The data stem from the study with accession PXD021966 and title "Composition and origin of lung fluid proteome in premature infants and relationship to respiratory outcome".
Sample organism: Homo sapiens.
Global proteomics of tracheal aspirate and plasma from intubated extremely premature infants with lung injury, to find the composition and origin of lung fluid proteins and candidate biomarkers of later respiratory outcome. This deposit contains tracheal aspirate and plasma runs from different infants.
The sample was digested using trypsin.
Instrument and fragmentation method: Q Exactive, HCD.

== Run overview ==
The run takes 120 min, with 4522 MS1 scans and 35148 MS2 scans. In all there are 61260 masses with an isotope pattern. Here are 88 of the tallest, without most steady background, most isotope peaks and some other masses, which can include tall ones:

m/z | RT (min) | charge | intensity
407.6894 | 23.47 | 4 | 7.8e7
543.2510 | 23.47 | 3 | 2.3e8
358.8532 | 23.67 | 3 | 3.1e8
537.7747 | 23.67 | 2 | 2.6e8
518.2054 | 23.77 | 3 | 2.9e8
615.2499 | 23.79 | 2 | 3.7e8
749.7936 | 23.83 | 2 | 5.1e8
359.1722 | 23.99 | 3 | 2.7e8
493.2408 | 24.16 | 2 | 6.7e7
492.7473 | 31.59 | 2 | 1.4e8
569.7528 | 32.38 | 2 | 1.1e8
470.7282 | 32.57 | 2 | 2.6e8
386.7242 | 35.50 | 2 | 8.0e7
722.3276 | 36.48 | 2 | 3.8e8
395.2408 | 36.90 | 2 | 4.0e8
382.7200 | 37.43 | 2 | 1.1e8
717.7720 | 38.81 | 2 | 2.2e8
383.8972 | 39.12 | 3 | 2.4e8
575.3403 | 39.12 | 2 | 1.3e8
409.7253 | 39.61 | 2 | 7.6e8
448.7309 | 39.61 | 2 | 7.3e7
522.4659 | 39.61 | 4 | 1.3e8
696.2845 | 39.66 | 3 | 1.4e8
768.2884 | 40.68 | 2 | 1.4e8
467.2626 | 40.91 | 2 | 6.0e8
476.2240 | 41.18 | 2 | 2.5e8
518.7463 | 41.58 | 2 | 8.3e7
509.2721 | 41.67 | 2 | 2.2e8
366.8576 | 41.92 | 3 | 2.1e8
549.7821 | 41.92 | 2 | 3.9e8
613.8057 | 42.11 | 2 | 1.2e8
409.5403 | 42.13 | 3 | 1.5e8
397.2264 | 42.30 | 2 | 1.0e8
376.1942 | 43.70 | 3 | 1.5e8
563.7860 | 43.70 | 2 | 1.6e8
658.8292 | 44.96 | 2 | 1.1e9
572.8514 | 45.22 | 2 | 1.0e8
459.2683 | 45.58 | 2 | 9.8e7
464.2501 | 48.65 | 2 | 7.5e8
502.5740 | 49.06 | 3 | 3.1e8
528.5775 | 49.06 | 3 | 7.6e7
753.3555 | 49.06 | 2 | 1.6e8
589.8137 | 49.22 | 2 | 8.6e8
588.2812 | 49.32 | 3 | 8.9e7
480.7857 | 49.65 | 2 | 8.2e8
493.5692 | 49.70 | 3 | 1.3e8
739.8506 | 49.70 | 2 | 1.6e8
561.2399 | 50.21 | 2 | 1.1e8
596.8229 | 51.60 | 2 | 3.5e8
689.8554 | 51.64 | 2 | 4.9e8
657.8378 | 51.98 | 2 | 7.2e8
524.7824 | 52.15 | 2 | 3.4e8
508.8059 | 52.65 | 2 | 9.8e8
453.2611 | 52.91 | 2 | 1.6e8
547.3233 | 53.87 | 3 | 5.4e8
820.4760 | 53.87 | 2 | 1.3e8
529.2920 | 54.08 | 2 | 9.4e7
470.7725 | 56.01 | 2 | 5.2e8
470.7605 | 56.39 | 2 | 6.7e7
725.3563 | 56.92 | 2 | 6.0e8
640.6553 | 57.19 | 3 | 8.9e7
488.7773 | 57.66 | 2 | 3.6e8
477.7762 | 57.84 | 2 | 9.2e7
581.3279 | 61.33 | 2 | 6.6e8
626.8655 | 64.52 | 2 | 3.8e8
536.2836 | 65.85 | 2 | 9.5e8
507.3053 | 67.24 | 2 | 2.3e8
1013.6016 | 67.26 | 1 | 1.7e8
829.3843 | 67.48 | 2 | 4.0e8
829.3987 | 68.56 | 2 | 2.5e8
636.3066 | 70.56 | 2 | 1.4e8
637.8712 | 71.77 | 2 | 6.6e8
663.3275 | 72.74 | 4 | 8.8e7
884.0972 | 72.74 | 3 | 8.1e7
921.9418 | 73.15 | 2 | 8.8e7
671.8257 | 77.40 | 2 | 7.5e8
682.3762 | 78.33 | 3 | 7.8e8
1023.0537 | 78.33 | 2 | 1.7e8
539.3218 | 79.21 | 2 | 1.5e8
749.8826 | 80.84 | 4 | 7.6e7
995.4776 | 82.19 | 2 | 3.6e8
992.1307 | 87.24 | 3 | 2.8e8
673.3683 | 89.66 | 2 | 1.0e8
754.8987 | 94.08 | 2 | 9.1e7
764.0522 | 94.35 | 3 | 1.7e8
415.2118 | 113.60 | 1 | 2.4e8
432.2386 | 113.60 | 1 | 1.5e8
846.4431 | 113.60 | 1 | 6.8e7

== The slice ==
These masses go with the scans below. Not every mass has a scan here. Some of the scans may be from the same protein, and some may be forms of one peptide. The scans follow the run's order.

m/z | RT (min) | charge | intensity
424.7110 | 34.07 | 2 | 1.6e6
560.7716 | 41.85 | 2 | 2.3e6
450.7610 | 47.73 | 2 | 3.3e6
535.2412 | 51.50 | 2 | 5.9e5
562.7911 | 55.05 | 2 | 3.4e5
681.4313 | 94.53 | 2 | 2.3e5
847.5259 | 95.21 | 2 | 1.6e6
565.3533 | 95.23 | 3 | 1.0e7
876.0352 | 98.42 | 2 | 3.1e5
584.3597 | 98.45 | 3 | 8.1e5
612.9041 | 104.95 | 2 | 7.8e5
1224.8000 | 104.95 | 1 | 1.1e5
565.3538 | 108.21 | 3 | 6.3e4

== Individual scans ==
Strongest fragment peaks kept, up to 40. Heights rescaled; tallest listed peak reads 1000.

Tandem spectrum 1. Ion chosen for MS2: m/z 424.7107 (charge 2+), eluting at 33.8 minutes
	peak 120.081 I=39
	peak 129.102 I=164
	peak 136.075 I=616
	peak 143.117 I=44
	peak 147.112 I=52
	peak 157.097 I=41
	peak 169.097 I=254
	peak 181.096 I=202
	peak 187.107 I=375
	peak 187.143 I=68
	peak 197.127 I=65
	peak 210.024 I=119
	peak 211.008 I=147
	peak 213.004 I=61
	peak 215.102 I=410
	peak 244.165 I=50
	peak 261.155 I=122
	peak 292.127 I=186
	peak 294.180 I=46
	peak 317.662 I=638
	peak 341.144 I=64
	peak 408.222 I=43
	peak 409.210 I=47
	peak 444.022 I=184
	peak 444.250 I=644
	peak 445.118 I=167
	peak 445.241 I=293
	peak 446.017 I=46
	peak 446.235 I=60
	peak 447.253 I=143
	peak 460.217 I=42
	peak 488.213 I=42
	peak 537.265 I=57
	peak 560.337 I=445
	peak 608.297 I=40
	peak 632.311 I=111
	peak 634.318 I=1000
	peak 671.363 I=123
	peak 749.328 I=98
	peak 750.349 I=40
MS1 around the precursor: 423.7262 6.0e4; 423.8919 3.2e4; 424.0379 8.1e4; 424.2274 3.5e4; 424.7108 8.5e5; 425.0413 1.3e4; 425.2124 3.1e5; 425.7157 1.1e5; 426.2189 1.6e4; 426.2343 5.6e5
Ions assigned:
147.112 → y_1
294.180 → y_2
408.222 → y_3
537.265 → y_4
634.318 → y_5
317.662 → y_5 2+
215.102 → b_2
129.102 → y_1-H2O
187.107 → a_2
341.144 → internal-PEN
488.213 → internal-PENF
120.081 → imm F
Match: VDPENFK
Confidence: 99%
Source protein: Hemoglobin subunit gamma-2 (HBG2, P69892) (or a close relative)

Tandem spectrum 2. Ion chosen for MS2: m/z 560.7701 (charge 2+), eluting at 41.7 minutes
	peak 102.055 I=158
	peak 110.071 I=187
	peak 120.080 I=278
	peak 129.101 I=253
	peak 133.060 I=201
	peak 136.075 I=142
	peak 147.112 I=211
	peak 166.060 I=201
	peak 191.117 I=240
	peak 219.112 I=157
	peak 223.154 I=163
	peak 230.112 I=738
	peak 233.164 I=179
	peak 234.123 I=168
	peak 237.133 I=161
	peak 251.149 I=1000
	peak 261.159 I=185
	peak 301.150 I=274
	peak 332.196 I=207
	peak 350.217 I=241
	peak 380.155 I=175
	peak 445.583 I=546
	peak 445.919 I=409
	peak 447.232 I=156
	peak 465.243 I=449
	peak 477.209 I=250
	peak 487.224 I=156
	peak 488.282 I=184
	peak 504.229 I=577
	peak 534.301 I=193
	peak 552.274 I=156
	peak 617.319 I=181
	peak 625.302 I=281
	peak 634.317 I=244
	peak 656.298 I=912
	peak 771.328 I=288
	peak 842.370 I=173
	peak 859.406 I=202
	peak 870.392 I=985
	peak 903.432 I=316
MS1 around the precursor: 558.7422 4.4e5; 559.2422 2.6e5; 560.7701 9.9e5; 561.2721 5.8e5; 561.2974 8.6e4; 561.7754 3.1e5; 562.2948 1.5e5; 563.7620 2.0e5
Ions assigned:
147.112 → y_1
656.298 → y_5
771.328 → y_6
870.392 → y_7
504.229 → y_8 2+
251.149 → b_2
350.217 → b_3
465.243 → b_4
129.101 → y_1-H2O
447.232 → b_4-H2O
223.154 → a_2
237.133 → internal-HV
110.071 → imm H
120.080 → imm F
Match: LHVDPENFK, carrying a sodium ion in place of a proton (+21.982 Da) at an undetermined site
Confidence: 90%
Source protein: Hemoglobin subunit gamma-2 (HBG2, P69892) (or a close relative)

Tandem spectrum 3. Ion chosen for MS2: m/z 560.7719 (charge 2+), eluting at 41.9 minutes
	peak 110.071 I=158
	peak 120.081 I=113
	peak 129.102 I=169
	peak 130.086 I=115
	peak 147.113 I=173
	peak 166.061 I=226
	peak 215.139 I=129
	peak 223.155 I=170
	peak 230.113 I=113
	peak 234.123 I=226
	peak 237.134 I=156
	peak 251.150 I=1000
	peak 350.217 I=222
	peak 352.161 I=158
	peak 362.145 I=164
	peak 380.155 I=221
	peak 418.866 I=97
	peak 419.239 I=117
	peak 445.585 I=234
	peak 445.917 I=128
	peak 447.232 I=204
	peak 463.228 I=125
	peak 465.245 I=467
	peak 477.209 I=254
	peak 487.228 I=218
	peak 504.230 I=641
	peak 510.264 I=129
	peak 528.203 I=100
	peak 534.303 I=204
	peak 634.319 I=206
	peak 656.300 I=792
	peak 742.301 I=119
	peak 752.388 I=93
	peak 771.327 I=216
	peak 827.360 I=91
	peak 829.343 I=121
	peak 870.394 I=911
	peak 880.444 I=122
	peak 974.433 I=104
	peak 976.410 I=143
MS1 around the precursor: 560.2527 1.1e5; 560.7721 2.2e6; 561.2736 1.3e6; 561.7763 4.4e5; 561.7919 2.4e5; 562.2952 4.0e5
Same precursor as scan 2 and at about the same time. Recurring here: that scan's b_2, b_3, b_4, y_1, y_5, y_6, y_7 and y_8 2+.
Ions assigned:
147.113 → y_1
656.300 → y_5
771.327 → y_6
870.394 → y_7
504.230 → y_8 2+
251.150 → b_2
350.217 → b_3
465.245 → b_4
827.360 → b_7
974.433 → b_8
129.102 → y_1-H2O
130.086 → y_1-NH3
447.232 → b_4-H2O
223.155 → a_2
237.134 → internal-HV
352.161 → internal-HVD
110.071 → imm H
120.081 → imm F
Match: LHVDPENFK with a sodium ion in place of a proton (+21.982 Da) (unlocalised)
Confidence: 90%
Source protein: Hemoglobin subunit gamma-2 (HBG2, P69892) (or a close relative)

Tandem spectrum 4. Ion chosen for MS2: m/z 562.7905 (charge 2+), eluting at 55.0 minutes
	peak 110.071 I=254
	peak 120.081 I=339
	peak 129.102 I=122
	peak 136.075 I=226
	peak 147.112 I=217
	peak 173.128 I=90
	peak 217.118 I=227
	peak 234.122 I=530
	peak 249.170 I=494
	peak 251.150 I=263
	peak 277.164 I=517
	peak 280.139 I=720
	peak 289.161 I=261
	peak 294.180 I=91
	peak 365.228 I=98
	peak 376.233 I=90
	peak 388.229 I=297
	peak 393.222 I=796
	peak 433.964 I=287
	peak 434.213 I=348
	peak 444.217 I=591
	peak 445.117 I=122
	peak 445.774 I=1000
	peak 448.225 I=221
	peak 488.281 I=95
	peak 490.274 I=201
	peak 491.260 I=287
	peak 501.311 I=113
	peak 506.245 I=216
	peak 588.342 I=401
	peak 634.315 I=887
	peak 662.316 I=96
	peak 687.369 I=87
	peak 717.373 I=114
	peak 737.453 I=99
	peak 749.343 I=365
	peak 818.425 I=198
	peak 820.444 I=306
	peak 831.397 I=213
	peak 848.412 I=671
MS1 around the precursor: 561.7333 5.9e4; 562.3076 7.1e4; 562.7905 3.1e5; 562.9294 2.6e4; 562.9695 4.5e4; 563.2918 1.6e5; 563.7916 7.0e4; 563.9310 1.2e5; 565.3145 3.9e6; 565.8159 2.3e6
Compared with scan 1, the neutral mass is about 276.16 Da heavier. The peaks in common include that scan's y_1, y_2 and y_5. Moved by the same mass: scan 1's b_2 to 491.260 (b_4 here).
Ions assigned:
147.112 → y_1
294.180 → y_2
634.315 → y_5
749.343 → y_6
848.412 → y_7
277.164 → b_2
376.233 → b_3
491.260 → b_4
831.397 → b_7
129.102 → y_1-H2O
249.170 → a_2
110.071 → imm H
120.081 → imm F
Match: (+26)-LHVDPENFK
Confidence: 60%
Other candidates: none of these, 40%
Source protein: Hemoglobin subunit gamma-2 (HBG2, P69892) (or a close relative), if the peptide is right

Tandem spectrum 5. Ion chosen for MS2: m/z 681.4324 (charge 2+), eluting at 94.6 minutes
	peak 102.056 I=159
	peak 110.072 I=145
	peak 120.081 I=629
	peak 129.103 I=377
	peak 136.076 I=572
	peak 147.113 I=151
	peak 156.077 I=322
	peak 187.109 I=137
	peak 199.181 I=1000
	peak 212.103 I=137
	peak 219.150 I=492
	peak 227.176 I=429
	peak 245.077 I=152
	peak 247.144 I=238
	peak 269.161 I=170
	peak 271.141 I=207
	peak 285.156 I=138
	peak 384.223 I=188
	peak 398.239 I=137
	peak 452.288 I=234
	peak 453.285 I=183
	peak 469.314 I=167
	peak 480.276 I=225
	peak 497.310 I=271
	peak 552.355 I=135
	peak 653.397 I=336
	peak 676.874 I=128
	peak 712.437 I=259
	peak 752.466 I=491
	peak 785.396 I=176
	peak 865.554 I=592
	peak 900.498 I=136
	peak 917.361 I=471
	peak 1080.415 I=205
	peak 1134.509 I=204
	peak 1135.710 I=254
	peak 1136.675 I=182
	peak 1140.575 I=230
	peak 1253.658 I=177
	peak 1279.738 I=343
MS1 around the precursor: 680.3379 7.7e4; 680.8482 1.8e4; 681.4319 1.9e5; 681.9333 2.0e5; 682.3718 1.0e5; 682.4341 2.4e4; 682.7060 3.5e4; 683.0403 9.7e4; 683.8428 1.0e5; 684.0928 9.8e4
Ions assigned:
156.077 → y_1
269.161 → y_2
453.285 → y_4
552.355 → y_5
653.397 → y_6
752.466 → y_7
865.554 → y_8
227.176 → b_2
398.239 → b_4
497.310 → b_5
480.276 → b_5-NH3
199.181 → a_2
469.314 → a_5
271.141 → internal-GNV
285.156 → internal-LGN
384.223 → internal-LGNV
110.072 → imm H
Match: LLGNVLVTVLAIH
Confidence: 99%
Source protein: Hemoglobin subunit gamma-2 (HBG2, P69892) (or a close relative)

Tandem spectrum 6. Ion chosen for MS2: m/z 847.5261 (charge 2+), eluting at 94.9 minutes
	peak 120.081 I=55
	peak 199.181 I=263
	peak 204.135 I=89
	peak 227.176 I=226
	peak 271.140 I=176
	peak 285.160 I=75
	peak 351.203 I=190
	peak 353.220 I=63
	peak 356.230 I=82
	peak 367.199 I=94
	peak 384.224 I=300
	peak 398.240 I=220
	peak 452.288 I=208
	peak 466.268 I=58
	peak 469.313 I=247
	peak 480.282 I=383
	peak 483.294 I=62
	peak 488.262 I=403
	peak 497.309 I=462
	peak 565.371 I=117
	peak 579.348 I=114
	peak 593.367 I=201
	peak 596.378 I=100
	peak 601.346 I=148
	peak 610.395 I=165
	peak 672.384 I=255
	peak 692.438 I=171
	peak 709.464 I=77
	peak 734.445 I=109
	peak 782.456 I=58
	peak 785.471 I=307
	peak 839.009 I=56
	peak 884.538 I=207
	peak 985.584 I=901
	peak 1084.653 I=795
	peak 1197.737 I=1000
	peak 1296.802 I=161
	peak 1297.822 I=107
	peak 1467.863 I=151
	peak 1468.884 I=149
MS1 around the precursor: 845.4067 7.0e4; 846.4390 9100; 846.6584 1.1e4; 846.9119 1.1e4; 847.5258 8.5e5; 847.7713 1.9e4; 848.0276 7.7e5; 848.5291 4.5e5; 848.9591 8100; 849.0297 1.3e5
Relative to scan 5, this peptide measures about 332.19 Da heavier. Recurring here: scan 5's b_2, b_4 and b_5. Moved by the same mass: that scan's y_1 to 488.262 (y_4 here), y_2 to 601.346 (y_5 here), y_4 to 785.471 (y_7 here), y_5 to 884.538 (y_8 here), y_6 to 985.584 (y_9 here).
Ions assigned:
204.135 → y_2
351.203 → y_3
488.262 → y_4
601.346 → y_5
672.384 → y_6
785.471 → y_7
884.538 → y_8
985.584 → y_9
1084.653 → y_10
1197.737 → y_11
1296.802 → y_12
1467.863 → y_14
734.445 → y_14 2+
227.176 → b_2
398.240 → b_4
497.309 → b_5
610.395 → b_6
709.464 → b_7
480.282 → b_5-NH3
593.367 → b_6-NH3
692.438 → b_7-NH3
199.181 → a_2
469.313 → a_5
839.009 → p-NH3 2+
271.140 → internal-GNV
384.224 → internal-LGNV
120.081 → imm F
Match: LLGNVLVTVLAIHFGK
Confidence: 99%
Source protein: Hemoglobin subunit gamma-2 (HBG2, P69892) (or a close relative)

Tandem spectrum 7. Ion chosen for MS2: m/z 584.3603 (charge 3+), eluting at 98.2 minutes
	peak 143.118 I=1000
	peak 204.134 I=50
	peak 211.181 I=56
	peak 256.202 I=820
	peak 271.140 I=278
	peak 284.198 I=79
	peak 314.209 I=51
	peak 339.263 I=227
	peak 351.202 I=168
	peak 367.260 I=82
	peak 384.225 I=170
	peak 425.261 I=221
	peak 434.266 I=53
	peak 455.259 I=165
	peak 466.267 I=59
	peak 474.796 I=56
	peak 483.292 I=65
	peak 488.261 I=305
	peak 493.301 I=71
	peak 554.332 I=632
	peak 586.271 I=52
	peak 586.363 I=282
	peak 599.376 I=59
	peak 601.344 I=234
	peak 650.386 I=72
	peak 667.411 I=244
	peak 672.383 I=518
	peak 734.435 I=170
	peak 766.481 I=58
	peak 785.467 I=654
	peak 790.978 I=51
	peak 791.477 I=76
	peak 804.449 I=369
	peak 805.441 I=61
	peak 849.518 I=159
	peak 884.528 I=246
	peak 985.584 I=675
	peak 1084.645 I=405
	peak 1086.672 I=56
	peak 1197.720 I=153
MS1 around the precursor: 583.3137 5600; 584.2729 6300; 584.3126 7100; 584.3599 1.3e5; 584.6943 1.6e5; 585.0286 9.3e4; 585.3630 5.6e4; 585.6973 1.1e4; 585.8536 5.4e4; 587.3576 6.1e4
Relative to scan 6, the neutral mass is about 57.02 Da heavier. Shared peaks include that scan's y_5, y_6, y_7, y_8, y_9, y_10, y_11 and y_14 2+. Moved by the same mass: scan 6's b_2 to 284.198, b_4 to 455.259, b_5 to 554.332, b_6 to 667.411, b_7 to 766.481.
Ions assigned:
204.134 → y_2
351.202 → y_3
488.261 → y_4
601.344 → y_5
672.383 → y_6
785.467 → y_7
884.528 → y_8
985.584 → y_9
493.301 → y_9 2+
1084.645 → y_10
1197.720 → y_11
599.376 → y_11 2+
734.435 → y_14 2+
790.978 → y_15 2+
284.198 → b_2
455.259 → b_4
554.332 → b_5
667.411 → b_6
766.481 → b_7
650.386 → b_6-NH3
849.518 → b_8-H2O
143.118 → a_1
256.202 → a_2
271.140 → internal-GNV
314.209 → internal-LVT
384.225 → internal-LGNV
791.477 → y_15 2+ iso1
Match: (cam)-LLGNVLVTVLAIHFGK
Confidence: 85%
Other candidates: none of these, 15%
Source protein: Hemoglobin subunit gamma-2 (HBG2, P69892) (or a close relative)

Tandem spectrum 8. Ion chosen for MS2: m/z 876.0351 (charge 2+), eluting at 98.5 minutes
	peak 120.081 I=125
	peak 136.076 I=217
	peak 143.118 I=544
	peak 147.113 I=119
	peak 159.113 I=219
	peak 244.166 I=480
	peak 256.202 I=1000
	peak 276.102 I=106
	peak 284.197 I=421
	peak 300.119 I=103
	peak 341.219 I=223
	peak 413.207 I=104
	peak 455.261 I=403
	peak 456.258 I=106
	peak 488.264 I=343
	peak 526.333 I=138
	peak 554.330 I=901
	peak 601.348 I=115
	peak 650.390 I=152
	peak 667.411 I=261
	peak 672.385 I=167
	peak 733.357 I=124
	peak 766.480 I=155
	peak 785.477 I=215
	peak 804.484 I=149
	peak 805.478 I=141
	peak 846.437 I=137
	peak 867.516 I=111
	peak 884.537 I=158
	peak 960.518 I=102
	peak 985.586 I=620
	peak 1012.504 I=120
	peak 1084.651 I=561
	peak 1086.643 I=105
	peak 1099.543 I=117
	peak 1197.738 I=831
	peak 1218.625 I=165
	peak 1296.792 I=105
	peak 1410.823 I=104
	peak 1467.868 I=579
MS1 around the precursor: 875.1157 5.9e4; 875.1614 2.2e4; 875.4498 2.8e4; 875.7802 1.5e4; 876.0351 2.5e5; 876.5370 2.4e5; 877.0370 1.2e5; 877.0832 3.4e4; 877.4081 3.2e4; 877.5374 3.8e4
Same neutral mass as scan 7, at another charge and at about the same time. Shared peaks include that scan's y_4, y_5, y_6, y_7, y_8, y_9, y_10 and y_11.
Ions assigned:
147.113 → y_1
488.264 → y_4
601.348 → y_5
672.385 → y_6
785.477 → y_7
884.537 → y_8
985.586 → y_9
1084.651 → y_10
1197.738 → y_11
1296.792 → y_12
1467.868 → y_14
284.197 → b_2
341.219 → b_3
455.261 → b_4
554.330 → b_5
667.411 → b_6
766.480 → b_7
650.390 → b_6-NH3
143.118 → a_1
256.202 → a_2
526.333 → a_5
120.081 → imm F
Match: (cam)-LLGNVLVTVLAIHFGK
Confidence: 70%
Other candidates: none of these, 30%
Source protein: Hemoglobin subunit gamma-2 (HBG2, P69892) (or a close relative), if the peptide is right

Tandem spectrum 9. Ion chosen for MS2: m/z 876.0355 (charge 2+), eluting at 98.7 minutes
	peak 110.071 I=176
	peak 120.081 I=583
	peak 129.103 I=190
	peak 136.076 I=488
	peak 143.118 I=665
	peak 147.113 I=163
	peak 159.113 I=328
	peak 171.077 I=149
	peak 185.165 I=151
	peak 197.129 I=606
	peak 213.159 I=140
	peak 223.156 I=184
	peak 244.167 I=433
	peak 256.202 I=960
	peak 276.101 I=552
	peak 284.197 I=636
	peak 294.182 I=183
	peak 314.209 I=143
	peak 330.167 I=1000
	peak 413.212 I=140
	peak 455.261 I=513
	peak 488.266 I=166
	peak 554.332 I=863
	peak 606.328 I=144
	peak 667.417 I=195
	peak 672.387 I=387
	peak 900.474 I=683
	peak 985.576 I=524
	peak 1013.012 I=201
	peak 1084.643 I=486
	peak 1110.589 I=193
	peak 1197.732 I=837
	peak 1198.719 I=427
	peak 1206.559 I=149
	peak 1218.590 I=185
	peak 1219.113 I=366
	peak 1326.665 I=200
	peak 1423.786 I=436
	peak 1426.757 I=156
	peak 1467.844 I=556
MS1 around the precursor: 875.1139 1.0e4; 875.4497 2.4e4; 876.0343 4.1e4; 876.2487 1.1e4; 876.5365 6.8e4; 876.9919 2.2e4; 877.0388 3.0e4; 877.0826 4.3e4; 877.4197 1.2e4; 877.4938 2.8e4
Same neutral mass as scan 7, in a different charge state and at about the same time. Recurring here: scan 7's b_4, b_5, b_6, y_4, y_6, y_9, y_10 and y_11.
Ions assigned:
147.113 → y_1
488.266 → y_4
672.387 → y_6
985.576 → y_9
1084.643 → y_10
1197.732 → y_11
1467.844 → y_14
284.197 → b_2
455.261 → b_4
554.332 → b_5
667.417 → b_6
129.103 → y_1-H2O
143.118 → a_1
256.202 → a_2
185.165 → internal-VL-CO
213.159 → internal-VL
314.209 → internal-LVT
110.071 → imm H
120.081 → imm F
Match: (cam)-LLGNVLVTVLAIHFGK
Confidence: 70%
Other candidates: none of these, 30%
Source protein: Hemoglobin subunit gamma-2 (HBG2, P69892) (or a close relative), if the peptide is right

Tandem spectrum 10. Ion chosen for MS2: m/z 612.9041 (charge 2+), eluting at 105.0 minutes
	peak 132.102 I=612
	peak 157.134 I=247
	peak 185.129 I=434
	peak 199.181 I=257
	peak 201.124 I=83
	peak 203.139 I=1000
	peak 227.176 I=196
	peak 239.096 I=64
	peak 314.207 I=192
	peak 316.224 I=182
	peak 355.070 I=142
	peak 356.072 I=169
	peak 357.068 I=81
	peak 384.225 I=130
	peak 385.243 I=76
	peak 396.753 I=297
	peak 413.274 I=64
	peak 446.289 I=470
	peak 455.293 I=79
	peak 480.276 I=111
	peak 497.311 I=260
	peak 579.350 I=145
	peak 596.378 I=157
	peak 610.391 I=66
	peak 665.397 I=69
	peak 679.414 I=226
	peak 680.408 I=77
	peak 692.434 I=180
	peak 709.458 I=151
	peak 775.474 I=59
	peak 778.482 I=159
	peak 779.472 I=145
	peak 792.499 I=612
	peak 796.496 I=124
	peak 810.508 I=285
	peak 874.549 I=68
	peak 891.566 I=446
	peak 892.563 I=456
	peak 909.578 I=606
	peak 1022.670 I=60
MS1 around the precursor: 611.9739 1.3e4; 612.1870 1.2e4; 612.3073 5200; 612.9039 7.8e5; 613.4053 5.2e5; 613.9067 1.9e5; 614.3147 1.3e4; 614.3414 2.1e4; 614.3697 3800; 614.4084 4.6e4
Relative to scan 5, this peptide measures about 137.06 Da lighter. The peaks in common include that scan's b_2 and b_5. Shifted by that mass: that scan's y_2 to 132.102 (y_1 here), y_4 to 316.224 (y_3 here).
Ions assigned:
132.102 → y_1
203.139 → y_2
316.224 → y_3
227.176 → b_2
497.311 → b_5
610.391 → b_6
709.458 → b_7
810.508 → b_8
909.578 → b_9
1022.670 → b_10
185.129 → y_2-H2O
480.276 → b_5-NH3
692.434 → b_7-NH3
792.499 → b_8-H2O
891.566 → b_9-H2O
892.563 → b_9-NH3
199.181 → a_2
201.124 → internal-VT
314.207 → internal-LVT
384.225 → internal-LGNV
385.243 → internal-TVLA
413.274 → internal-VLVT
Match: LLGNVLVTVLAI
Confidence: 99%
Source protein: Hemoglobin subunit gamma-2 (HBG2, P69892) (or a close relative)

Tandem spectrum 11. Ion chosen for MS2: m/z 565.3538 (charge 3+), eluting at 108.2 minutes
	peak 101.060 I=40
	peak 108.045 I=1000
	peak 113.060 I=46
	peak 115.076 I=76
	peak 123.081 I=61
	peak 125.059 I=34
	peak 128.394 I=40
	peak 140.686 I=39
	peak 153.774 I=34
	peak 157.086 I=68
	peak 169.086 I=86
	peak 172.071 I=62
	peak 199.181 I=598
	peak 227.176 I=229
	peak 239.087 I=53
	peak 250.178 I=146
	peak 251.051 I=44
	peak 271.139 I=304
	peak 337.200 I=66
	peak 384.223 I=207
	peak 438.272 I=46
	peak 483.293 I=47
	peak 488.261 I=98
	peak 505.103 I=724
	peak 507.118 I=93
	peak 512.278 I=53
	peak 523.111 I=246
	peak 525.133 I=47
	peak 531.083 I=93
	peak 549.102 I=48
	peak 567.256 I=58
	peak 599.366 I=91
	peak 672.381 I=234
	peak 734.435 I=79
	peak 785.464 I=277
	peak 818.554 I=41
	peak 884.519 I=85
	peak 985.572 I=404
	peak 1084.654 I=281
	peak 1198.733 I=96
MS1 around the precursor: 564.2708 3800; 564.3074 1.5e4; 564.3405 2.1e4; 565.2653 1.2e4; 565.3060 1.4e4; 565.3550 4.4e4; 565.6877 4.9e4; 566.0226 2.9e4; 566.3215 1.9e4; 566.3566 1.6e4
Same neutral mass as scan 6, in a different charge state, but 13 min later. Recurring here: that scan's b_2, y_4, y_6, y_7, y_8, y_9, y_10 and y_14 2+.
Ions assigned:
488.261 → y_4
672.381 → y_6
785.464 → y_7
884.519 → y_8
985.572 → y_9
1084.654 → y_10
599.366 → y_11 2+
734.435 → y_14 2+
227.176 → b_2
199.181 → a_2
271.139 → internal-GNV
384.223 → internal-LGNV
Match: LLGNVLVTVLAIHFGK
Confidence: 99%
Source protein: Hemoglobin subunit gamma-2 (HBG2, P69892) (or a close relative)

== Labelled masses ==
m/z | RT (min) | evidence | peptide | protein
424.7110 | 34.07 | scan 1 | VDPENFK | HBG2 (or a close relative)
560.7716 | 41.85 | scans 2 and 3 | LHVDPENFK with a sodium ion in place of a proton (+21.982 Da) (unlocalised) | HBG2 (or a close relative)
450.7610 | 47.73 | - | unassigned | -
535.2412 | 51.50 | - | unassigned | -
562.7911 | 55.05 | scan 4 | (+26)-LHVDPENFK (uncertain) | HBG2 (or a close relative), if the peptide is right
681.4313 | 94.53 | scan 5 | LLGNVLVTVLAIH | HBG2 (or a close relative)
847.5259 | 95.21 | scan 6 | LLGNVLVTVLAIHFGK | HBG2 (or a close relative)
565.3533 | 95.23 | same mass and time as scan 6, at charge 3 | LLGNVLVTVLAIHFGK | HBG2 (or a close relative)
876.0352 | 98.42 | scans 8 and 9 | (cam)-LLGNVLVTVLAIHFGK (uncertain) | HBG2 (or a close relative), if the peptide is right
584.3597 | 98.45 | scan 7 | (cam)-LLGNVLVTVLAIHFGK | HBG2 (or a close relative)
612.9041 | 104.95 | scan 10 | LLGNVLVTVLAI | HBG2 (or a close relative)
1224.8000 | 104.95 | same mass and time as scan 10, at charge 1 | LLGNVLVTVLAI | HBG2 (or a close relative)
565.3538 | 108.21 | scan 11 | LLGNVLVTVLAIHFGK | HBG2 (or a close relative)

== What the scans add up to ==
- Scans 1, 2, 3, 5, 6, 7, 10 and 11: 5 peptides of Hemoglobin subunit gamma-2 (HBG2, P69892). These scans cover residues 97-121 of its 147 residues. Each could also come from a close relative. Scans 4, 8 and 9 may belong here too.